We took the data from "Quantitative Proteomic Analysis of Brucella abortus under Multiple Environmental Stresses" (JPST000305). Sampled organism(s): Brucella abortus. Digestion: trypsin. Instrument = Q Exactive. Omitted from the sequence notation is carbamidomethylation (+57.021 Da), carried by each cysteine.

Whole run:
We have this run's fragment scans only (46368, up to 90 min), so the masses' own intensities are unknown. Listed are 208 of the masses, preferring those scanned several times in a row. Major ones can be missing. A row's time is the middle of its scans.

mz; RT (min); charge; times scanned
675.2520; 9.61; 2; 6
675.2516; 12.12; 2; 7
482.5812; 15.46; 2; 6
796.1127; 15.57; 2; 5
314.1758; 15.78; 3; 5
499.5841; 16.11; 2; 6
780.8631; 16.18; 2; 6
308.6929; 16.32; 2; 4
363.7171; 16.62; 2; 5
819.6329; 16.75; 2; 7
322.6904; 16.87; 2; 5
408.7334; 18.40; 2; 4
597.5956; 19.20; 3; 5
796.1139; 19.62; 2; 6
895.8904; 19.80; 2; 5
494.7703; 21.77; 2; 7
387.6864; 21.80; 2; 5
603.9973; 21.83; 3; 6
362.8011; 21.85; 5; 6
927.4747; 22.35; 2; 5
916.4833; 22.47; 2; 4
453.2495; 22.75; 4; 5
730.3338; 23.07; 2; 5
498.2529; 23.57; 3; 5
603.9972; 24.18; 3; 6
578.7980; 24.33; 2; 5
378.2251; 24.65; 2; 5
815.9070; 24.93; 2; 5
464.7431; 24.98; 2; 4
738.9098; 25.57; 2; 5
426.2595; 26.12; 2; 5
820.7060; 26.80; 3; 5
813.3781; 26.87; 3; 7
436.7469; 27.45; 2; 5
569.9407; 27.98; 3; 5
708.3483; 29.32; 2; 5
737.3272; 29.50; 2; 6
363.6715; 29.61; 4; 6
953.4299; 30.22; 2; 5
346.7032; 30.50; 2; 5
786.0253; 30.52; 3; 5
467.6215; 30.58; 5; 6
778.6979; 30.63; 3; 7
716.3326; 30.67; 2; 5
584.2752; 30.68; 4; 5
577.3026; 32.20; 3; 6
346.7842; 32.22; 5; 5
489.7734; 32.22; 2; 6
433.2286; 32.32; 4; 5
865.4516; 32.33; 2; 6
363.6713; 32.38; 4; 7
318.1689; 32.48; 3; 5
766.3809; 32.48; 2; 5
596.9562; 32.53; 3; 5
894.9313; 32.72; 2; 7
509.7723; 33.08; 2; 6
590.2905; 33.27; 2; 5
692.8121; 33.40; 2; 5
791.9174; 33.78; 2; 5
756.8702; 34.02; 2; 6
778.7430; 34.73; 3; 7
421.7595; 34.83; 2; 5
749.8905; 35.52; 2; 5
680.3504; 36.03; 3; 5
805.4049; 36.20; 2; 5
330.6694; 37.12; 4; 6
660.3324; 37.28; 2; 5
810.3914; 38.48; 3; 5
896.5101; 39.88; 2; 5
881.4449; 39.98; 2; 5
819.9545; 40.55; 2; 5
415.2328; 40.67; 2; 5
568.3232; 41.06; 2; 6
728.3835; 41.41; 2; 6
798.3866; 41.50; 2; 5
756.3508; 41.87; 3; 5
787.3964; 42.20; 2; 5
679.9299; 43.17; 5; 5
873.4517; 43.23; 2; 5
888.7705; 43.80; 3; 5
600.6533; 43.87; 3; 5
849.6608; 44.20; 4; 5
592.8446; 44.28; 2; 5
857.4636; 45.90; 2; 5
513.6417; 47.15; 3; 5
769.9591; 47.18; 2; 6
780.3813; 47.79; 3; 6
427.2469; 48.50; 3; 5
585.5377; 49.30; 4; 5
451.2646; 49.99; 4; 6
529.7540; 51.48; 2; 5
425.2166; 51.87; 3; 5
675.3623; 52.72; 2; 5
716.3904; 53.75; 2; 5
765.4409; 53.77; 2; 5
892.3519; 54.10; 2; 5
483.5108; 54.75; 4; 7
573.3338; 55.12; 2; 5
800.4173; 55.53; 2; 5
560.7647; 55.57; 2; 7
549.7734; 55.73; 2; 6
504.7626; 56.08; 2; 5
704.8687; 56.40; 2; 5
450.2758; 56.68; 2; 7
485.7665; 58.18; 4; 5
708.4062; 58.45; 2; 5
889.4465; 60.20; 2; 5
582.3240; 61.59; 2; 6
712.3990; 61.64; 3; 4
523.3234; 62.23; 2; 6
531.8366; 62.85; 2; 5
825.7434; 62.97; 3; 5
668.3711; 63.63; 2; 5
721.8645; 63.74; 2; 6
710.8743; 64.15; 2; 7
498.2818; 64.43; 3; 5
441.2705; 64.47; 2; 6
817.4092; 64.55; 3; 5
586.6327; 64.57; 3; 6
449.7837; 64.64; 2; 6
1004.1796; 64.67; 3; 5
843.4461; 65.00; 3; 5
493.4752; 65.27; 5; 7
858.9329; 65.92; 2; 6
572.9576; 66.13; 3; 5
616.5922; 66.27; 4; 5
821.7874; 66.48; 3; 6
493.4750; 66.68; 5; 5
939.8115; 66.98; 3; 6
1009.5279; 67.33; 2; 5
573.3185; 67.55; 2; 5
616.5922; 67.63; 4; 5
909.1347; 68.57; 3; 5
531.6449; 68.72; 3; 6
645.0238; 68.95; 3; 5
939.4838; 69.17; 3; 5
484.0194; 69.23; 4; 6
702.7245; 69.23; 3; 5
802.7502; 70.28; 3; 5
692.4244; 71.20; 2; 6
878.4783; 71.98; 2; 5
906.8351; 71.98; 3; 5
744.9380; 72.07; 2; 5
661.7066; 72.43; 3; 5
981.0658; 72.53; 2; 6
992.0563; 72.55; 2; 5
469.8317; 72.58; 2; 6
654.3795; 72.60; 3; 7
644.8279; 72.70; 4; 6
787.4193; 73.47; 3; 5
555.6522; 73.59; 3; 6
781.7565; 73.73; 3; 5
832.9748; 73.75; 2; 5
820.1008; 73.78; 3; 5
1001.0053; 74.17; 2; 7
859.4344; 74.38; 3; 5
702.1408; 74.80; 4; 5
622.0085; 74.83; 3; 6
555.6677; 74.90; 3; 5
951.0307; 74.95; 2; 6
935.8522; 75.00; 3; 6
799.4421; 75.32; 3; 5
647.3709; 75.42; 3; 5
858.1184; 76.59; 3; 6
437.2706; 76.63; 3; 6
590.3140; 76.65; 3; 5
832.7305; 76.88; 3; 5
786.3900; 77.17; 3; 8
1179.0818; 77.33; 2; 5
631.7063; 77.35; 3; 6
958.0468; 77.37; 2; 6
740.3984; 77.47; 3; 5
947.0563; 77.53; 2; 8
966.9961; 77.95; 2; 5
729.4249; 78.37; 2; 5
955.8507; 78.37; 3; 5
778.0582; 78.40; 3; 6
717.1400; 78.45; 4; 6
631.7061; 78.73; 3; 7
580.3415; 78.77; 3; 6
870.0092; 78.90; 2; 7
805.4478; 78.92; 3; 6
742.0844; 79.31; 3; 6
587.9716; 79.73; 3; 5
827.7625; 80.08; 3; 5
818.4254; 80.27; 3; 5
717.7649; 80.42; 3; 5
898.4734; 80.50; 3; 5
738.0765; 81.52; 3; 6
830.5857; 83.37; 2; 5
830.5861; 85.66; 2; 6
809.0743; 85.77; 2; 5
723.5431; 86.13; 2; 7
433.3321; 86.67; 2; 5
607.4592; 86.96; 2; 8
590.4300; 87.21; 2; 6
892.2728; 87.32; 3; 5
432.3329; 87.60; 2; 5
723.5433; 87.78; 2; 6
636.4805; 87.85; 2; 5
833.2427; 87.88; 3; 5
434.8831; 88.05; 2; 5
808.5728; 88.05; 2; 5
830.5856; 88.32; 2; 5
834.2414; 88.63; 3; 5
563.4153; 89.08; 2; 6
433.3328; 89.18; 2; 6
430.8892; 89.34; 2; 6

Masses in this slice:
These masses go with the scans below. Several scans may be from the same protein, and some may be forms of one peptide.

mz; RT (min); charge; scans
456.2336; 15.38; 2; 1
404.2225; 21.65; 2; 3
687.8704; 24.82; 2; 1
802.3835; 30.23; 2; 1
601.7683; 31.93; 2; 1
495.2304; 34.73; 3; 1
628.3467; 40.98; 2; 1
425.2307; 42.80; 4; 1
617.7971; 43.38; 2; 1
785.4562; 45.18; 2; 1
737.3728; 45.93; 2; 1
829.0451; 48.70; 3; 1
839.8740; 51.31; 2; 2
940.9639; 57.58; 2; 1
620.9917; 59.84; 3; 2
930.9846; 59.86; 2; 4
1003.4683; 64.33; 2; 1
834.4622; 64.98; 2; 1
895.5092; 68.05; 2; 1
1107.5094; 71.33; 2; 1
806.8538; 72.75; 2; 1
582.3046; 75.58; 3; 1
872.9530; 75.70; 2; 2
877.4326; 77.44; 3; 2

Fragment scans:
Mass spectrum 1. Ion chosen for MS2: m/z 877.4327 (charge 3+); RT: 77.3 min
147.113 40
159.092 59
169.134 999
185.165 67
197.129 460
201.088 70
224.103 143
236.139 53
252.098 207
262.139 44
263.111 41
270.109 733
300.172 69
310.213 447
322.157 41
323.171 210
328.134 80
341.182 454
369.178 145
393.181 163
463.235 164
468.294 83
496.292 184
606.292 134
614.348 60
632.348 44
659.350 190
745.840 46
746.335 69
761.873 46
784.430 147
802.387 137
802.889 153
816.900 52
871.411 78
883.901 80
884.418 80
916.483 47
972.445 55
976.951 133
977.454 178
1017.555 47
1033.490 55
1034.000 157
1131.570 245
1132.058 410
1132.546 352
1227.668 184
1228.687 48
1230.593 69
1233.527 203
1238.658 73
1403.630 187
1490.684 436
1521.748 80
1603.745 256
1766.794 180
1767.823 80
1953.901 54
Plausible peptides:
* DGPVPVLWYLSGLTCTHQNVMDK (99%)
Protein: S-formylglutathione hydrolase (BruAb1_0124, Q57FP4)
Fragment matches:
147.113 40 y1
159.092 59 imm. W
169.134 999 n/a
185.165 67 n/a
197.129 460 n/a
201.088 70 n/a
224.103 143 n/a
236.139 53 n/a
252.098 207 b3-H2O
262.139 44 y2
263.111 41 n/a
270.109 733 b3
300.172 69 n/a
310.213 447 int(PVL)
322.157 41 n/a
323.171 210 n/a
328.134 80 n/a
341.182 454 a4
369.178 145 b4
393.181 163 y3
463.235 164 int(LWY)
468.294 83 n/a
496.292 184 int(PVLW)
606.292 134 y5
614.348 60 n/a
632.348 44 n/a
659.350 190 int(PVLWY)
745.840 46 y13 2+
746.335 69 y13 2+ iso1
761.873 46 n/a
784.430 147 n/a
802.387 137 y14 2+
802.889 153 y14 2+ iso1
816.900 52 n/a
871.411 78 y7
883.901 80 y15 2+
884.418 80 n/a
916.483 47 n/a
972.445 55 y8
976.951 133 y16 2+
977.454 178 y16 2+ iso1
1017.555 47 n/a
1033.490 55 y17 2+
1034.000 157 n/a
1131.570 245 y19 2+
1132.058 410 n/a
1132.546 352 n/a
1227.668 184 n/a
1228.687 48 n/a
1230.593 69 n/a
1233.527 203 y10
1238.658 73 n/a
1403.630 187 y12
1490.684 436 y13
1521.748 80 n/a
1603.745 256 y14
1766.794 180 y15
1767.823 80 n/a
1953.901 54 n/a

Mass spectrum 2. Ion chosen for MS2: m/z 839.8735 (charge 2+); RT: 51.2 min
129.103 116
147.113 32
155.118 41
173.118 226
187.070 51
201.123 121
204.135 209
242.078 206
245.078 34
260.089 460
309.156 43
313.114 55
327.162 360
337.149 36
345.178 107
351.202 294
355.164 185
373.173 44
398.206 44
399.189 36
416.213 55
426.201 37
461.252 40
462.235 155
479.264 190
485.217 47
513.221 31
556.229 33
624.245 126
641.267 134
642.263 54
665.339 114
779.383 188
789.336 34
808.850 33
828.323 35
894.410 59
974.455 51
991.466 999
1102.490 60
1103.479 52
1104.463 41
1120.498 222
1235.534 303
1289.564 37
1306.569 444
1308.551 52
Plausible peptides:
* GDSIADEPDNWQFGK (99%)
Protein: S-formylglutathione hydrolase (BruAb1_0124, Q57FP4)
Fragment matches:
129.103 116 y1-H2O
147.113 32 y1
155.118 41 n/a
173.118 226 n/a
187.070 51 int(AD)
201.123 121 int(SI)
204.135 209 y2
242.078 206 b3-H2O
245.078 34 int(DE)
260.089 460 b3
309.156 43 n/a
313.114 55 n/a
327.162 360 n/a
337.149 36 n/a
345.178 107 a4
351.202 294 y3
355.164 185 b4-H2O
373.173 44 b4
398.206 44 n/a
399.189 36 n/a
416.213 55 n/a
426.201 37 b5-H2O
461.252 40 y4-H2O
462.235 155 y4-NH3
479.264 190 y4
485.217 47 n/a
513.221 31 n/a
556.229 33 n/a
624.245 126 n/a
641.267 134 int(PDNWQ)
642.263 54 n/a
665.339 114 y5
779.383 188 y6
789.336 34 n/a
808.850 33 n/a
828.323 35 n/a
894.410 59 y7
974.455 51 n/a
991.466 999 y8
1102.490 60 y9-H2O
1103.479 52 y9-NH3
1104.463 41 n/a
1120.498 222 y9
1235.534 303 y10
1289.564 37 n/a
1306.569 444 y11
1308.551 52 n/a

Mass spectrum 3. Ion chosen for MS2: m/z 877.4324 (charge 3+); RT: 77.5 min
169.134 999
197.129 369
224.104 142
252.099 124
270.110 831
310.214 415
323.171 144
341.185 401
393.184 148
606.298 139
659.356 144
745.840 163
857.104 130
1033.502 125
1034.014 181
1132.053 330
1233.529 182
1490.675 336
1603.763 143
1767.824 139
The same precursor as scan 1 and at about the same time. The peaks in common include scan 1's b3, y3, y5, y10, y13, y13 2+, y14 and y17 2+.
Plausible peptides:
* DGPVPVLWYLSGLTCTHQNVMDK (90%)
Protein: S-formylglutathione hydrolase (BruAb1_0124, Q57FP4)
Fragment matches:
169.134 999 n/a
197.129 369 n/a
224.104 142 n/a
252.099 124 b3-H2O
270.110 831 b3
310.214 415 int(PVL)
323.171 144 n/a
341.185 401 n/a
393.184 148 y3
606.298 139 y5
659.356 144 int(PVLWY)
745.840 163 y13 2+
857.104 130 n/a
1033.502 125 y17 2+
1034.014 181 n/a
1132.053 330 n/a
1233.529 182 y10
1490.675 336 y13
1603.763 143 y14
1767.824 139 n/a

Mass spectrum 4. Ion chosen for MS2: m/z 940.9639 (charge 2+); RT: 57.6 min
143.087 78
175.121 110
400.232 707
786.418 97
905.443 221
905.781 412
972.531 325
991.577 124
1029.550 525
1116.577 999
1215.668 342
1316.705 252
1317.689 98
Plausible peptides:
* AGSDSFTVSGPFASGIPAGR (90%)
Protein: 4-diphosphocytidyl-2-C-methyl-D-erythritol kinase (ispE, Q57EW9)
Fragment matches:
143.087 78 n/a
175.121 110 y1
400.232 707 y4
786.418 97 n/a
905.443 221 y19 2+
905.781 412 n/a
972.531 325 y10
991.577 124 n/a
1029.550 525 y11
1116.577 999 y12
1215.668 342 y13
1316.705 252 y14
1317.689 98 n/a

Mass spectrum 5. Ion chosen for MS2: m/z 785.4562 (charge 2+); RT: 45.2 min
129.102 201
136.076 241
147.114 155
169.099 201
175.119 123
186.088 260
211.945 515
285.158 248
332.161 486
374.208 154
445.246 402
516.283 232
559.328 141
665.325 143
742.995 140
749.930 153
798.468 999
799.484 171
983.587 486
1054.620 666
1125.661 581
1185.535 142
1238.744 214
Plausible peptides:
* APYLAAGKPVQDVLK (99%)
Protein: Polysaccharide deacetylase (BruAb1_0399, Q57EY8)
Fragment matches:
129.102 201 y1-H2O
136.076 241 imm. Y
147.114 155 y1
169.099 201 b2
175.119 123 n/a
186.088 260 n/a
211.945 515 n/a
285.158 248 n/a
332.161 486 b3
374.208 154 int(PYL)
445.246 402 b4
516.283 232 b5
559.328 141 n/a
665.325 143 n/a
742.995 140 n/a
749.930 153 y14 2+
798.468 999 y7
799.484 171 n/a
983.587 486 y9
1054.620 666 y10
1125.661 581 y11
1185.535 142 n/a
1238.744 214 y12

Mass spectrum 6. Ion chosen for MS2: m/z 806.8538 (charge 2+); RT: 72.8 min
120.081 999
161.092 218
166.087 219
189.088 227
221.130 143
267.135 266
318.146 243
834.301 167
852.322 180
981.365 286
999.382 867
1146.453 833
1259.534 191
Plausible peptides:
* EGYDHSYFFISTF (99%)
Protein: S-formylglutathione hydrolase (BruAb1_0124, Q57FP4)
Fragment matches:
120.081 999 imm. F
161.092 218 int(ST-CO)
166.087 219 y1
189.088 227 int(ST)
221.130 143 n/a
267.135 266 y2
318.146 243 n/a
834.301 167 b7-H2O
852.322 180 b7
981.365 286 b8-H2O
999.382 867 b8
1146.453 833 b9
1259.534 191 b10

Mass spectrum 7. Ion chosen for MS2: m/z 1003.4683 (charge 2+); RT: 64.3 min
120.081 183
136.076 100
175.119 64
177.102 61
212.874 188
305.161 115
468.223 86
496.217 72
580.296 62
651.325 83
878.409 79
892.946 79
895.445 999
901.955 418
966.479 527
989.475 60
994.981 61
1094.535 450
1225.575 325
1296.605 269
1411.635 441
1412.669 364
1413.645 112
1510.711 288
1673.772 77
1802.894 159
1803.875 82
Plausible peptides:
* GAGFYVDAMQAPFAQNYR (99%)
Protein: S-formylglutathione hydrolase (BruAb1_0124, Q57FP4)
Fragment matches:
120.081 183 imm. F
136.076 100 imm. Y
175.119 64 y1
177.102 61 n/a
212.874 188 n/a
305.161 115 n/a
468.223 86 a5
496.217 72 b5
580.296 62 n/a
651.325 83 y5
878.409 79 y7-NH3
892.946 79 n/a
895.445 999 y7
901.955 418 n/a
966.479 527 y8
989.475 60 n/a
994.981 61 n/a
1094.535 450 y9
1225.575 325 y10
1296.605 269 y11
1411.635 441 y12
1412.669 364 n/a
1413.645 112 n/a
1510.711 288 y13
1673.772 77 y14
1802.894 159 n/a
1803.875 82 n/a

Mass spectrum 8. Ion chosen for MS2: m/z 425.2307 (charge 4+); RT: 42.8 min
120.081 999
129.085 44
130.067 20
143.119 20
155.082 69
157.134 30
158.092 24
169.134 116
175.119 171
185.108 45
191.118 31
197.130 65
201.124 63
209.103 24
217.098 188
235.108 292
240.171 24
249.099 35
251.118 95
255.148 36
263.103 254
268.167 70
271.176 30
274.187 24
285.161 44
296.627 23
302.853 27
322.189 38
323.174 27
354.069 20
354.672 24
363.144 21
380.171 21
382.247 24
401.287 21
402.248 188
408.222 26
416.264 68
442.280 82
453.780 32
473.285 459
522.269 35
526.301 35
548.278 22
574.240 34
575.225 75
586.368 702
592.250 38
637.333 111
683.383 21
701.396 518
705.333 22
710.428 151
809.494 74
Plausible peptides:
* QHGGPDLSPVAIHLEK (90%)
Protein: 4-diphosphocytidyl-2-C-methyl-D-erythritol kinase (ispE, Q57EW9)
Fragment matches:
120.081 999 n/a
129.085 44 n/a
130.067 20 y2-NH3 2+
143.119 20 n/a
155.082 69 n/a
157.134 30 n/a
158.092 24 n/a
169.134 116 n/a
175.119 171 n/a
185.108 45 n/a
191.118 31 n/a
197.130 65 n/a
201.124 63 n/a
209.103 24 n/a
217.098 188 n/a
235.108 292 n/a
240.171 24 n/a
249.099 35 b2-NH3
251.118 95 n/a
255.148 36 n/a
263.103 254 n/a
268.167 70 n/a
271.176 30 n/a
274.187 24 n/a
285.161 44 n/a
296.627 23 b6 2+
302.853 27 y8 3+
322.189 38 n/a
323.174 27 n/a
354.069 20 n/a
354.672 24 n/a
363.144 21 b4-NH3
380.171 21 b4
382.247 24 n/a
401.287 21 n/a
402.248 188 n/a
408.222 26 n/a
416.264 68 n/a
442.280 82 n/a
453.780 32 y8 2+
473.285 459 n/a
522.269 35 n/a
526.301 35 y4
548.278 22 n/a
574.240 34 b6-H2O
575.225 75 b6-NH3
586.368 702 n/a
592.250 38 b6
637.333 111 n/a
683.383 21 n/a
701.396 518 n/a
705.333 22 b7
710.428 151 y6
809.494 74 y7
Further peaks fit a co-eluting peptide: FDLAQVR, charge 2, m/z 424.74; its peaks: y1 175.12, b2 263.10, y2 274.19, y3 402.25, y4 473.29, y5 586.37, y6 701.40

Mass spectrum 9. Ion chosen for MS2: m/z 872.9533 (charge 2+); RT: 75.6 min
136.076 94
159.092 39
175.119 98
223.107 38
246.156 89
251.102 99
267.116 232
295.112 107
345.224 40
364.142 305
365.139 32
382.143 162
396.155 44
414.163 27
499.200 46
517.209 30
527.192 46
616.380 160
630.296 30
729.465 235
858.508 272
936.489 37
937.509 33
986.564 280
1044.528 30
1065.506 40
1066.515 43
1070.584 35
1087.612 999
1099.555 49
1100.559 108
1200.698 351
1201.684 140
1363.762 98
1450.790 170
Plausible peptides:
* MYSYITQELSALVAR (99%)
Protein: S-formylglutathione hydrolase (BruAb1_0124, Q57FP4)
Fragment matches:
136.076 94 imm. Y
159.092 39 n/a
175.119 98 y1
223.107 38 int(YS-CO)
246.156 89 y2
251.102 99 int(YS)
267.116 232 a2
295.112 107 b2
345.224 40 y3
364.142 305 n/a
365.139 32 n/a
382.143 162 b3
396.155 44 n/a
414.163 27 n/a
499.200 46 n/a
517.209 30 n/a
527.192 46 b4-H2O
616.380 160 y6
630.296 30 n/a
729.465 235 y7
858.508 272 y8
936.489 37 n/a
937.509 33 n/a
986.564 280 y9
1044.528 30 n/a
1065.506 40 n/a
1066.515 43 n/a
1070.584 35 y10-NH3
1087.612 999 y10
1099.555 49 n/a
1100.559 108 n/a
1200.698 351 y11
1201.684 140 n/a
1363.762 98 y12
1450.790 170 y13

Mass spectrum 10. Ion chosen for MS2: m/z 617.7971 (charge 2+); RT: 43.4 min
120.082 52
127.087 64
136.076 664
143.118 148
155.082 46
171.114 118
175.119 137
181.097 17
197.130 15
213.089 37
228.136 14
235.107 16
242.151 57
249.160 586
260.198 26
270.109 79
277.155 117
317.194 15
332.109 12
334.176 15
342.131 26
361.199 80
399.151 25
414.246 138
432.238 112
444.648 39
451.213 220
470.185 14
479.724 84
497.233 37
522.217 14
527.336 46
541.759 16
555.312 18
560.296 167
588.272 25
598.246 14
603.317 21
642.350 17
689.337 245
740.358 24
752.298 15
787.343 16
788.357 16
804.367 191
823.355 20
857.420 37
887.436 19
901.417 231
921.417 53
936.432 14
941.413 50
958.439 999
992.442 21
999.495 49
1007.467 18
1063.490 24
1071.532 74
Plausible peptides:
* YLGPDEQAWR (99%)
Protein: S-formylglutathione hydrolase (BruAb1_0124, Q57FP4)
Fragment matches:
120.082 52 n/a
127.087 64 int(GP-CO)
136.076 664 imm. Y
143.118 148 n/a
155.082 46 int(GP)
171.114 118 n/a
175.119 137 y1
181.097 17 n/a
197.130 15 n/a
213.089 37 int(PD)
228.136 14 n/a
235.107 16 n/a
242.151 57 n/a
249.160 586 a2
260.198 26 n/a
270.109 79 int(GPD)
277.155 117 b2
317.194 15 n/a
332.109 12 n/a
334.176 15 b3
342.131 26 int(PDE)
361.199 80 y2
399.151 25 int(GPDE)
414.246 138 n/a
432.238 112 y3
444.648 39 n/a
451.213 220 y7 2+
470.185 14 n/a
479.724 84 y8 2+
497.233 37 n/a
522.217 14 n/a
527.336 46 n/a
541.759 16 n/a
555.312 18 n/a
560.296 167 y4
588.272 25 n/a
598.246 14 n/a
603.317 21 n/a
642.350 17 n/a
689.337 245 y5
740.358 24 n/a
752.298 15 n/a
787.343 16 y6-NH3
788.357 16 n/a
804.367 191 y6
823.355 20 n/a
857.420 37 n/a
887.436 19 n/a
901.417 231 y7
921.417 53 n/a
936.432 14 n/a
941.413 50 y8-NH3
958.439 999 y8
992.442 21 n/a
999.495 49 n/a
1007.467 18 n/a
1063.490 24 n/a
1071.532 74 y9
Further peaks fit a co-eluting peptide: AVAAGM[Oxidation]NPMDLK, charge 2, m/z 617.30; its peaks: b2 171.11, b3 242.15, y2 260.20, y5 603.32, y8 921.42, y10 1063.49

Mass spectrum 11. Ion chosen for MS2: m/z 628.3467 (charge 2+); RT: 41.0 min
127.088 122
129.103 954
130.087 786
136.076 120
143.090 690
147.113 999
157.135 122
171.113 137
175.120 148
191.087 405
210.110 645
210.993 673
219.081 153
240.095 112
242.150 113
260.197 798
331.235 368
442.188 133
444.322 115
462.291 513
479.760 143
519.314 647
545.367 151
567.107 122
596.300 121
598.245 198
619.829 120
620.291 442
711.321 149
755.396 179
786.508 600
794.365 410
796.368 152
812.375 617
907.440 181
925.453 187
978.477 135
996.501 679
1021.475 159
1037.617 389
Plausible peptides:
* SMGGHGALTIALK (99%)
Protein: S-formylglutathione hydrolase (BruAb1_0124, Q57FP4)
Fragment matches:
127.088 122 n/a
129.103 954 y1-H2O
130.087 786 y1-NH3
136.076 120 n/a
143.090 690 n/a
147.113 999 y1
157.135 122 n/a
171.113 137 n/a
175.120 148 n/a
191.087 405 a2
210.110 645 n/a
210.993 673 n/a
219.081 153 b2
240.095 112 n/a
242.150 113 int(GAL)
260.197 798 y2
331.235 368 y3
442.188 133 n/a
444.322 115 y4
462.291 513 y9 2+
479.760 143 n/a
519.314 647 y11 2+
545.367 151 y5
567.107 122 n/a
596.300 121 n/a
598.245 198 b7
619.829 120 prec-NH3 2+
620.291 442 n/a
711.321 149 b8
755.396 179 n/a
786.508 600 y8
794.365 410 b9-H2O
796.368 152 n/a
812.375 617 b9
907.440 181 b10-H2O
925.453 187 b10
978.477 135 b11-H2O
996.501 679 b11
1021.475 159 n/a
1037.617 389 y11

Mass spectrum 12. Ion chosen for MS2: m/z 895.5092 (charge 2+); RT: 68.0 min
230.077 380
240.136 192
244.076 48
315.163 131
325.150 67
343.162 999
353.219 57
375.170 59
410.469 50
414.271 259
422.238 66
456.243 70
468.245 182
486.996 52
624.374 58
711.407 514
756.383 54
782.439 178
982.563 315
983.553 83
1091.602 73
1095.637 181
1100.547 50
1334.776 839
Plausible peptides:
* NDLLPAAISLAPQIEPK (90%)
Protein: 4-diphosphocytidyl-2-C-methyl-D-erythritol kinase (ispE, Q57EW9)
Fragment matches:
230.077 380 b2
240.136 192 int(PAA)
244.076 48 n/a
315.163 131 a3
325.150 67 b3-H2O
343.162 999 b3
353.219 57 int(LPAA)
375.170 59 n/a
410.469 50 n/a
414.271 259 n/a
422.238 66 n/a
456.243 70 b4
468.245 182 int(PQIE)
486.996 52 n/a
624.374 58 n/a
711.407 514 y6
756.383 54 n/a
782.439 178 y7
982.563 315 y9
983.553 83 n/a
1091.602 73 n/a
1095.637 181 y10
1100.547 50 n/a
1334.776 839 y13

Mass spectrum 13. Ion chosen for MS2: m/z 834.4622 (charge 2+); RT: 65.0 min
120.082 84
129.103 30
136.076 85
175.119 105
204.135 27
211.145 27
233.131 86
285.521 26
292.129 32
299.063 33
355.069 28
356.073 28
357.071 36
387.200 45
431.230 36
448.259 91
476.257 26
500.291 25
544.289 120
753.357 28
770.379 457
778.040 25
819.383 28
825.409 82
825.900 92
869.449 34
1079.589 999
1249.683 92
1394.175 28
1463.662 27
Plausible peptides:
* LASFGLPLVPEGPSQR (90%)
Protein: Polysaccharide deacetylase (BruAb1_0399, Q57EY8)
Fragment matches:
120.082 84 imm. F
129.103 30 n/a
136.076 85 n/a
175.119 105 y1
204.135 27 n/a
211.145 27 int(LP)
233.131 86 n/a
285.521 26 n/a
292.129 32 int(SFG)
299.063 33 n/a
355.069 28 n/a
356.073 28 n/a
357.071 36 n/a
387.200 45 n/a
431.230 36 n/a
448.259 91 a5
476.257 26 b5
500.291 25 n/a
544.289 120 y5
753.357 28 y7-NH3
770.379 457 y7
778.040 25 n/a
819.383 28 n/a
825.409 82 n/a
825.900 92 n/a
869.449 34 y8
1079.589 999 y10
1249.683 92 y12
1394.175 28 n/a
1463.662 27 n/a

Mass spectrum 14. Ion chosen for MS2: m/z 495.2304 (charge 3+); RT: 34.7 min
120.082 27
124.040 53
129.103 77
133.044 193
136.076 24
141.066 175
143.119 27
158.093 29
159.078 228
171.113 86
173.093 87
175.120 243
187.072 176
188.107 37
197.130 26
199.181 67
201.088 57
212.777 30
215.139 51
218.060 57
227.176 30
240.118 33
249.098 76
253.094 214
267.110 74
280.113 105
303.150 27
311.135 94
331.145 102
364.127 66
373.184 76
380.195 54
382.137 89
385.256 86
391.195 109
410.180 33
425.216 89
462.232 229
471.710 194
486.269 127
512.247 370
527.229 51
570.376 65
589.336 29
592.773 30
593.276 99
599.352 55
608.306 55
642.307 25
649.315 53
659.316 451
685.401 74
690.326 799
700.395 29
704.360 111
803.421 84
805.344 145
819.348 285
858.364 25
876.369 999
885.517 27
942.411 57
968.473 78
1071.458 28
Plausible peptides: no peptide assigned
Some peaks fit a peptide that may have been co-isolated: GEILEHDPMASER, charge 3, m/z 495.23; its peaks: y1 175.12, b2 187.07, y3 391.20, y4 462.23, y5 593.28, y6 690.33, y8 942.41, y9 1071.46

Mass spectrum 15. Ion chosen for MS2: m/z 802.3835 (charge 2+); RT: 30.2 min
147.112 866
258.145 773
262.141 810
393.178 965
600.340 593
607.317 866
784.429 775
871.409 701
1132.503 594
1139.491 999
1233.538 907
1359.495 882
Relative to scan 1, this peptide measures about 1026.52 Da lighter. The peaks in common include scan 1's y1, y2, y3, y7 and y10.
Plausible peptides:
* LSGLTCTHQNVMDK (99%)
Protein: S-formylglutathione hydrolase (BruAb1_0124, Q57FP4)
Fragment matches:
147.112 866 y1
258.145 773 b3
262.141 810 y2
393.178 965 y3
600.340 593 n/a
607.317 866 n/a
784.429 775 n/a
871.409 701 y7
1132.503 594 y9
1139.491 999 n/a
1233.538 907 y10
1359.495 882 n/a

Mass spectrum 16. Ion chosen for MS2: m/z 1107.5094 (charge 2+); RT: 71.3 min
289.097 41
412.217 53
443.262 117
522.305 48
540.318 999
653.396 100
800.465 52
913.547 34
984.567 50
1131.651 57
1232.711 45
Plausible peptides:
* SEACQCDMTFALFLPPQAK (90%)
Protein: S-formylglutathione hydrolase (BruAb1_0124, Q57FP4)
Fragment matches:
289.097 41 int(CQ)
412.217 53 n/a
443.262 117 y4
522.305 48 n/a
540.318 999 y5
653.396 100 y6
800.465 52 y7
913.547 34 y8
984.567 50 n/a
1131.651 57 y10
1232.711 45 y11

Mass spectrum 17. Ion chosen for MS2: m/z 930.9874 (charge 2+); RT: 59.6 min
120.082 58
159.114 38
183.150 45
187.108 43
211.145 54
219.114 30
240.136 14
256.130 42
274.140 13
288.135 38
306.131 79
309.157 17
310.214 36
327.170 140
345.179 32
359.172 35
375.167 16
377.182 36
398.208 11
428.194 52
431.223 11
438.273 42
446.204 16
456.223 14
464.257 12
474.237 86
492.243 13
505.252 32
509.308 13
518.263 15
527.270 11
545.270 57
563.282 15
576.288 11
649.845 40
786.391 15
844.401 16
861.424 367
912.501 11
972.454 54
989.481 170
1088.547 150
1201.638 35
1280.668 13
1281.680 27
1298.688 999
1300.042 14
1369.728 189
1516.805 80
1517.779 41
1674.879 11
Plausible peptides:
* SVSAFAPIVQPSTAGWSR (99%)
Protein: S-formylglutathione hydrolase (BruAb1_0124, Q57FP4)
Fragment matches:
120.082 58 imm. F
159.114 38 a2
183.150 45 int(PI-CO)
187.108 43 b2
211.145 54 int(PI)
219.114 30 int(AF)
240.136 14 n/a
256.130 42 b3-H2O
274.140 13 b3
288.135 38 n/a
306.131 79 n/a
309.157 17 n/a
310.214 36 int(PIV)
327.170 140 b4-H2O
345.179 32 b4
359.172 35 n/a
375.167 16 n/a
377.182 36 int(SAFA)
398.208 11 n/a
428.194 52 n/a
431.223 11 n/a
438.273 42 int(PIVQ)
446.204 16 n/a
456.223 14 n/a
464.257 12 n/a
474.237 86 b5-H2O
492.243 13 b5
505.252 32 y4
509.308 13 n/a
518.263 15 n/a
527.270 11 n/a
545.270 57 b6-H2O
563.282 15 b6
576.288 11 y5
649.845 40 y12 2+
786.391 15 n/a
844.401 16 y8-NH3
861.424 367 y8
912.501 11 n/a
972.454 54 y9-NH3
989.481 170 y9
1088.547 150 y10
1201.638 35 y11
1280.668 13 y12-H2O
1281.680 27 y12-NH3
1298.688 999 y12
1300.042 14 n/a
1369.728 189 y13
1516.805 80 y14
1517.779 41 n/a
1674.879 11 y16

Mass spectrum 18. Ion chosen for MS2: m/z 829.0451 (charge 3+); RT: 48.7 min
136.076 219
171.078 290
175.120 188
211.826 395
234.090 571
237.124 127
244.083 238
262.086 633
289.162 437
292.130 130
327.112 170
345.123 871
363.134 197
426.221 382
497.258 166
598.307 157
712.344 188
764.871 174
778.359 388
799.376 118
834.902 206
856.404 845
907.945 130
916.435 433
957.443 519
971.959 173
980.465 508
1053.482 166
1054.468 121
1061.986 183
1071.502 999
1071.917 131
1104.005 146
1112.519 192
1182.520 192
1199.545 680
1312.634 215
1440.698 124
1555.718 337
Plausible peptides:
* CTTYGAYLDQLQNTGSNTAHNR (99%)
Protein: Polysaccharide deacetylase (BruAb1_0399, Q57EY8)
Fragment matches:
136.076 219 imm. Y
171.078 290 n/a
175.120 188 y1
211.826 395 n/a
234.090 571 a2
237.124 127 n/a
244.083 238 n/a
262.086 633 b2
289.162 437 y2
292.130 130 int(YGA)
327.112 170 n/a
345.123 871 b3-H2O
363.134 197 b3
426.221 382 y3
497.258 166 y4
598.307 157 y5
712.344 188 y6
764.871 174 n/a
778.359 388 y14 2+
799.376 118 y7
834.902 206 y15 2+
856.404 845 y8
907.945 130 n/a
916.435 433 y16 2+
957.443 519 y9
971.959 173 y18-NH3 2+
980.465 508 y18 2+
1053.482 166 y10-H2O
1054.468 121 y10-NH3
1061.986 183 y19 2+
1071.502 999 y10
1071.917 131 n/a
1104.005 146 y20-NH3 2+
1112.519 192 y20 2+
1182.520 192 y11-NH3
1199.545 680 y11
1312.634 215 y12
1440.698 124 y13
1555.718 337 y14

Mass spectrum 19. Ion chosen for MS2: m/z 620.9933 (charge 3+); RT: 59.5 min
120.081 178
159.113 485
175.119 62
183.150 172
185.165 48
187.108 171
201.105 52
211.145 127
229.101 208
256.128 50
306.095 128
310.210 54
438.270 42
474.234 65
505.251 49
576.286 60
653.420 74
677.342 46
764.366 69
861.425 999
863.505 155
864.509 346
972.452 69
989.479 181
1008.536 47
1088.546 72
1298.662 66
Same neutral mass as scan 17, in a different charge state and at about the same time. Recurring here: that scan's b2, y4, y5, y8, y9 and y10.
Plausible peptides:
* SVSAFAPIVQPSTAGWSR (99%)
Protein: S-formylglutathione hydrolase (BruAb1_0124, Q57FP4)
Fragment matches:
120.081 178 imm. F
159.113 485 a2
175.119 62 y1
183.150 172 int(PI-CO)
185.165 48 n/a
187.108 171 b2
201.105 52 n/a
211.145 127 int(PI)
229.101 208 n/a
256.128 50 b3-H2O
306.095 128 n/a
310.210 54 int(PIV)
438.270 42 int(PIVQ)
474.234 65 b5-H2O
505.251 49 y4
576.286 60 y5
653.420 74 n/a
677.342 46 y6
764.366 69 y7
861.425 999 y8
863.505 155 n/a
864.509 346 n/a
972.452 69 y9-NH3
989.479 181 y9
1008.536 47 n/a
1088.546 72 y10
1298.662 66 n/a

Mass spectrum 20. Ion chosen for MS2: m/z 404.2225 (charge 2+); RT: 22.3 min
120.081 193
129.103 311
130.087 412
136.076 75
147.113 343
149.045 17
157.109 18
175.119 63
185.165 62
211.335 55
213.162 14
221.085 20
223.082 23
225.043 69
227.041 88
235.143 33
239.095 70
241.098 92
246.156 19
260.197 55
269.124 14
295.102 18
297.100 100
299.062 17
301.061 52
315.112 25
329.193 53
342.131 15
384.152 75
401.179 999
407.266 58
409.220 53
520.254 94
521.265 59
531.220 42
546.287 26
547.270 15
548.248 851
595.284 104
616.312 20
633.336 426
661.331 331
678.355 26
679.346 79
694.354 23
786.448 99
Plausible peptides:
* IVADAYR (50%)
Protein: Polysaccharide deacetylase (BruAb1_0399, Q57EY8), if the peptide is right
Fragment matches:
120.081 193 n/a
129.103 311 n/a
130.087 412 n/a
136.076 75 imm. Y
147.113 343 n/a
149.045 17 n/a
157.109 18 y1-H2O
175.119 63 y1
185.165 62 a2
211.335 55 n/a
213.162 14 b2
221.085 20 n/a
223.082 23 n/a
225.043 69 n/a
227.041 88 n/a
235.143 33 n/a
239.095 70 n/a
241.098 92 n/a
246.156 19 n/a
260.197 55 n/a
269.124 14 n/a
295.102 18 n/a
297.100 100 n/a
299.062 17 n/a
301.061 52 n/a
315.112 25 n/a
329.193 53 n/a
342.131 15 n/a
384.152 75 n/a
401.179 999 n/a
407.266 58 n/a
409.220 53 y3
520.254 94 n/a
521.265 59 n/a
531.220 42 n/a
546.287 26 n/a
547.270 15 n/a
548.248 851 n/a
595.284 104 y5
616.312 20 n/a
633.336 426 n/a
661.331 331 n/a
678.355 26 n/a
679.346 79 n/a
694.354 23 y6
786.448 99 n/a

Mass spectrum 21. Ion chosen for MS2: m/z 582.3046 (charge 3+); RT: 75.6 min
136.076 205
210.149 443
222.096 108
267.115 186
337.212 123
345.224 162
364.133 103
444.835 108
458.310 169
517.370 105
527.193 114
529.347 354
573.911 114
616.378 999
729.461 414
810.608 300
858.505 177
Same neutral mass as scan 9, at another charge and at about the same time. Shared peaks include that scan's y3, y6, y7 and y8.
Plausible peptides:
* MYSYITQELSALVAR (90%)
Protein: S-formylglutathione hydrolase (BruAb1_0124, Q57FP4)
Fragment matches:
136.076 205 imm. Y
210.149 443 n/a
222.096 108 n/a
267.115 186 a2
337.212 123 n/a
345.224 162 y3
364.133 103 b3-H2O
444.835 108 n/a
458.310 169 y4
517.370 105 n/a
527.193 114 b4-H2O
529.347 354 y5
573.911 114 n/a
616.378 999 y6
729.461 414 y7
810.608 300 n/a
858.505 177 y8

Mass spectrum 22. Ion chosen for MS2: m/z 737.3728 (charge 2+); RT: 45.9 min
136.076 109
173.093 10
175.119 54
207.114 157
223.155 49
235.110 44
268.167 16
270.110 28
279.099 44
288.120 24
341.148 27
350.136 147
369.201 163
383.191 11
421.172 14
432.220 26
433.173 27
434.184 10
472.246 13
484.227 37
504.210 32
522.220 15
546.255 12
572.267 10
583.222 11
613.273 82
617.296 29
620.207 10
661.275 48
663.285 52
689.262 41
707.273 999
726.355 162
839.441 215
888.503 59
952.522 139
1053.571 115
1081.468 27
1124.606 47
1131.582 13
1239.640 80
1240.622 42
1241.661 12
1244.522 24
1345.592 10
Plausible peptides:
* AYDATLLIEDGHR (99%)
Protein: S-formylglutathione hydrolase (BruAb1_0124, Q57FP4)
Fragment matches:
136.076 109 imm. Y
173.093 10 int(AT)
175.119 54 y1
207.114 157 a2
223.155 49 n/a
235.110 44 b2
268.167 16 n/a
270.110 28 int(DAT-H2O)
279.099 44 int(YD)
288.120 24 int(DAT)
341.148 27 n/a
350.136 147 b3
369.201 163 y3
383.191 11 n/a
421.172 14 b4
432.220 26 n/a
433.173 27 n/a
434.184 10 n/a
472.246 13 n/a
484.227 37 y4
504.210 32 b5-H2O
522.220 15 b5
546.255 12 n/a
572.267 10 n/a
583.222 11 n/a
613.273 82 y5
617.296 29 b6-H2O
620.207 10 n/a
661.275 48 n/a
663.285 52 n/a
689.262 41 n/a
707.273 999 n/a
726.355 162 y6
839.441 215 y7
888.503 59 n/a
952.522 139 y8
1053.571 115 y9
1081.468 27 n/a
1124.606 47 y10
1131.582 13 n/a
1239.640 80 y11
1240.622 42 n/a
1241.661 12 n/a
1244.522 24 n/a
1345.592 10 n/a

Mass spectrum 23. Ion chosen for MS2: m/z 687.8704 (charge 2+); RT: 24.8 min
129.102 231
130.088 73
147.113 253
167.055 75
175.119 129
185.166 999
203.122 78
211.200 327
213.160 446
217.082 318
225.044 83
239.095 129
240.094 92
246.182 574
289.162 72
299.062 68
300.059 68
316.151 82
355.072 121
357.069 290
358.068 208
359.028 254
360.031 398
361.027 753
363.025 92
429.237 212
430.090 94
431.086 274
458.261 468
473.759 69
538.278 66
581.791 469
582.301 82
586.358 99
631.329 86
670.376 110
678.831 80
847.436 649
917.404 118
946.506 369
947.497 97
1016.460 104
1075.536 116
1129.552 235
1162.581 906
Plausible peptides:
* LVSEVCTKPDVK (99%)
Protein: Polysaccharide deacetylase (BruAb1_0399, Q57EY8)
Fragment matches:
129.102 231 y1-H2O
130.088 73 y1-NH3
147.113 253 y1
167.055 75 n/a
175.119 129 n/a
185.166 999 a2
203.122 78 n/a
211.200 327 n/a
213.160 446 b2
217.082 318 int(SE)
225.044 83 n/a
239.095 129 n/a
240.094 92 n/a
246.182 574 y2
289.162 72 n/a
299.062 68 n/a
300.059 68 n/a
316.151 82 int(VSE)
355.072 121 n/a
357.069 290 n/a
358.068 208 n/a
359.028 254 n/a
360.031 398 n/a
361.027 753 n/a
363.025 92 n/a
429.237 212 b4
430.090 94 n/a
431.086 274 n/a
458.261 468 y4
473.759 69 y8 2+
538.278 66 y9 2+
581.791 469 y10 2+
582.301 82 n/a
586.358 99 y5
631.329 86 y11 2+
670.376 110 y6-NH3
678.831 80 n/a
847.436 649 y7
917.404 118 n/a
946.506 369 y8
947.497 97 n/a
1016.460 104 n/a
1075.536 116 n/a
1129.552 235 b10
1162.581 906 y10

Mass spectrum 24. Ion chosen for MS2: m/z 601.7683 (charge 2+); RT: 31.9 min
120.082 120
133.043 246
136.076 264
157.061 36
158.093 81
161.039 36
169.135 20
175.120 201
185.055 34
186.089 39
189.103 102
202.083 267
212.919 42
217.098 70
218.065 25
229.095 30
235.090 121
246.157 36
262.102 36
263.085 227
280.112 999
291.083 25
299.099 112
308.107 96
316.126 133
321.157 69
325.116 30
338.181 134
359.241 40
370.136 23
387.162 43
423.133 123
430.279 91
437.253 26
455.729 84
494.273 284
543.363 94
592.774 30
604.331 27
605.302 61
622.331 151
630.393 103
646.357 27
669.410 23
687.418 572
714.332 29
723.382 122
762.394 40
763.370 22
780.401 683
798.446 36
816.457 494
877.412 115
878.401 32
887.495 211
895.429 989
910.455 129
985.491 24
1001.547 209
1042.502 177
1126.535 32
Plausible peptides:
* CFDGTQGVYR (99%)
Protein: S-formylglutathione hydrolase (BruAb1_0124, Q57FP4)
Fragment matches:
120.082 120 imm. F
133.043 246 a1
136.076 264 imm. Y
157.061 36 n/a
158.093 81 y1-NH3
161.039 36 n/a
169.135 20 n/a
175.120 201 y1
185.055 34 n/a
186.089 39 int(QG)
189.103 102 n/a
202.083 267 n/a
212.919 42 n/a
217.098 70 n/a
218.065 25 n/a
229.095 30 n/a
235.090 121 n/a
246.157 36 n/a
262.102 36 n/a
263.085 227 n/a
280.112 999 a2
291.083 25 n/a
299.099 112 n/a
308.107 96 b2
316.126 133 n/a
321.157 69 y2-NH3
325.116 30 n/a
338.181 134 y2
359.241 40 n/a
370.136 23 n/a
387.162 43 n/a
423.133 123 b3
430.279 91 n/a
437.253 26 y3
455.729 84 n/a
494.273 284 y4
543.363 94 n/a
592.774 30 n/a
604.331 27 n/a
605.302 61 y5-NH3
622.331 151 y5
630.393 103 n/a
646.357 27 n/a
669.410 23 n/a
687.418 572 n/a
714.332 29 n/a
723.382 122 y6
762.394 40 y7-H2O
763.370 22 y7-NH3
780.401 683 y7
798.446 36 n/a
816.457 494 n/a
877.412 115 y8-H2O
878.401 32 y8-NH3
887.495 211 n/a
895.429 989 y8
910.455 129 n/a
985.491 24 n/a
1001.547 209 n/a
1042.502 177 y9
1126.535 32 n/a

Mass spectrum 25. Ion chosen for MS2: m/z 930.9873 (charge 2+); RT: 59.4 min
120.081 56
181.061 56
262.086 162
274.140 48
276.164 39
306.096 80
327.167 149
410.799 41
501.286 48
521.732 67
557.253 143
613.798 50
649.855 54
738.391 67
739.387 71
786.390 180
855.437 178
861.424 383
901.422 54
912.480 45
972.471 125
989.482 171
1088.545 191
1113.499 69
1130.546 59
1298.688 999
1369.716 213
Same precursor as scan 17 and at about the same time. Recurring here: that scan's b3, y8, y9, y10, y12 and y13.
Plausible peptides:
* SVSAFAPIVQPSTAGWSR (90%)
Protein: S-formylglutathione hydrolase (BruAb1_0124, Q57FP4)
Fragment matches:
120.081 56 imm. F
181.061 56 n/a
262.086 162 n/a
274.140 48 b3
276.164 39 n/a
306.096 80 n/a
327.167 149 b4-H2O
410.799 41 n/a
501.286 48 n/a
521.732 67 n/a
557.253 143 n/a
613.798 50 n/a
649.855 54 n/a
738.391 67 n/a
739.387 71 n/a
786.390 180 n/a
855.437 178 n/a
861.424 383 y8
901.422 54 n/a
912.480 45 n/a
972.471 125 n/a
989.482 171 y9
1088.545 191 y10
1113.499 69 n/a
1130.546 59 n/a
1298.688 999 y12
1369.716 213 y13

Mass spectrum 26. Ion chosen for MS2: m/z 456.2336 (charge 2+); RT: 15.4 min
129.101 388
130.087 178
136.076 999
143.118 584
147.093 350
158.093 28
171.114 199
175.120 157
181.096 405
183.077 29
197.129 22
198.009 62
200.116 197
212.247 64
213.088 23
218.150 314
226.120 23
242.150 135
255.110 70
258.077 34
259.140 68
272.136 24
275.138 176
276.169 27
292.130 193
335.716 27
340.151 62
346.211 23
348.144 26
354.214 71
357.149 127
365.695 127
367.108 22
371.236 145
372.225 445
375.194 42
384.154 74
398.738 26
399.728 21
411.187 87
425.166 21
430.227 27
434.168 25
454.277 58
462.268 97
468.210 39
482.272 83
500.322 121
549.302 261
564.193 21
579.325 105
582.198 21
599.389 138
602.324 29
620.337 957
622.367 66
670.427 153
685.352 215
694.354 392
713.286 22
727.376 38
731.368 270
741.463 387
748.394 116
Plausible peptides:
* YQASSVTR (99%)
Protein: Polysaccharide deacetylase (BruAb1_0399, Q57EY8)
Fragment matches:
129.101 388 n/a
130.087 178 n/a
136.076 999 imm. Y
143.118 584 n/a
147.093 350 n/a
158.093 28 y1-NH3
171.114 199 n/a
175.120 157 y1
181.096 405 n/a
183.077 29 n/a
197.129 22 n/a
198.009 62 n/a
200.116 197 n/a
212.247 64 n/a
213.088 23 n/a
218.150 314 n/a
226.120 23 n/a
242.150 135 n/a
255.110 70 n/a
258.077 34 n/a
259.140 68 y2-NH3
272.136 24 n/a
275.138 176 n/a
276.169 27 y2
292.130 193 b2
335.716 27 n/a
340.151 62 n/a
346.211 23 n/a
348.144 26 n/a
354.214 71 n/a
357.149 127 n/a
365.695 127 y7-H2O 2+
367.108 22 n/a
371.236 145 n/a
372.225 445 n/a
375.194 42 n/a
384.154 74 n/a
398.738 26 n/a
399.728 21 n/a
411.187 87 n/a
425.166 21 n/a
430.227 27 n/a
434.168 25 n/a
454.277 58 n/a
462.268 97 y4
468.210 39 n/a
482.272 83 n/a
500.322 121 n/a
549.302 261 y5
564.193 21 n/a
579.325 105 n/a
582.198 21 n/a
599.389 138 n/a
602.324 29 y6-H2O
620.337 957 y6
622.367 66 n/a
670.427 153 n/a
685.352 215 n/a
694.354 392 n/a
713.286 22 n/a
727.376 38 n/a
731.368 270 y7-NH3
741.463 387 n/a
748.394 116 y7
Further peaks fit a co-eluting peptide: GIAAVKPGAK, charge 2, m/z 456.29; its peaks: b2 171.11, y2 218.15, b3 242.15, y4 372.23, y5 500.32, y6 599.39, y7 670.43, y8 741.46

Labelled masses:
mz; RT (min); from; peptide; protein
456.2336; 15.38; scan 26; YQASSVTR; Polysaccharide deacetylase (Q57EY8)
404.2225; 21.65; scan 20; IVADAYR (only a guess); Polysaccharide deacetylase (Q57EY8), if the peptide is right
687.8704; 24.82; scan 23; LVSEVCTKPDVK; Polysaccharide deacetylase (Q57EY8)
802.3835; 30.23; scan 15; LSGLTCTHQNVMDK; S-formylglutathione hydrolase (Q57FP4)
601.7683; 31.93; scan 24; CFDGTQGVYR; S-formylglutathione hydrolase (Q57FP4)
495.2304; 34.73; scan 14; not assigned; -
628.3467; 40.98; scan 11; SMGGHGALTIALK; S-formylglutathione hydrolase (Q57FP4)
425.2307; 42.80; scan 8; QHGGPDLSPVAIHLEK; ispE
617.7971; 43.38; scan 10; YLGPDEQAWR; S-formylglutathione hydrolase (Q57FP4)
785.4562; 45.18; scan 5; APYLAAGKPVQDVLK; Polysaccharide deacetylase (Q57EY8)
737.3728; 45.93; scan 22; AYDATLLIEDGHR; S-formylglutathione hydrolase (Q57FP4)
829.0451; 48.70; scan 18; CTTYGAYLDQLQNTGSNTAHNR; Polysaccharide deacetylase (Q57EY8)
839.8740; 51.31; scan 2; GDSIADEPDNWQFGK; S-formylglutathione hydrolase (Q57FP4)
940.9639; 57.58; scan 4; AGSDSFTVSGPFASGIPAGR; ispE
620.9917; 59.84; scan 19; SVSAFAPIVQPSTAGWSR; S-formylglutathione hydrolase (Q57FP4)
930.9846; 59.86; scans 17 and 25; SVSAFAPIVQPSTAGWSR; S-formylglutathione hydrolase (Q57FP4)
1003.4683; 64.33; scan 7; GAGFYVDAMQAPFAQNYR; S-formylglutathione hydrolase (Q57FP4)
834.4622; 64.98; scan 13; LASFGLPLVPEGPSQR; Polysaccharide deacetylase (Q57EY8)
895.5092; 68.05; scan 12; NDLLPAAISLAPQIEPK; ispE
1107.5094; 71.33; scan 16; SEACQCDMTFALFLPPQAK; S-formylglutathione hydrolase (Q57FP4)
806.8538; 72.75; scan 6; EGYDHSYFFISTF; S-formylglutathione hydrolase (Q57FP4)
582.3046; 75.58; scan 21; MYSYITQELSALVAR; S-formylglutathione hydrolase (Q57FP4)
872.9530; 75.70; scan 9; MYSYITQELSALVAR; S-formylglutathione hydrolase (Q57FP4)
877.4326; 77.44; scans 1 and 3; DGPVPVLWYLSGLTCTHQNVMDK; S-formylglutathione hydrolase (Q57FP4)

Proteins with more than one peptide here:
- Scans 1, 2, 3, 6, 7, 9, 10, 11, 15, 16, 17, 19, 21, 22, 24 and 25: 12 peptides of S-formylglutathione hydrolase (BruAb1_0124, Q57FP4). These scans cover residues 9-18, 21-62, 85-132, 147-159, 166-183, 189-211 and 252-264 of its 278 residues.
- Scans 4, 8 and 12: 3 peptides of 4-diphosphocytidyl-2-C-methyl-D-erythritol kinase (ispE, Q57EW9). These scans cover residues 54-73, 86-101 and 226-242 of its 299 residues.
- Scans 5, 13, 18, 23 and 26: 5 peptides of Polysaccharide deacetylase (BruAb1_0399, Q57EY8). These scans cover residues 175-189, 195-202, 213-228 and 298-331 of its 332 residues. Scan 20 may belong here too.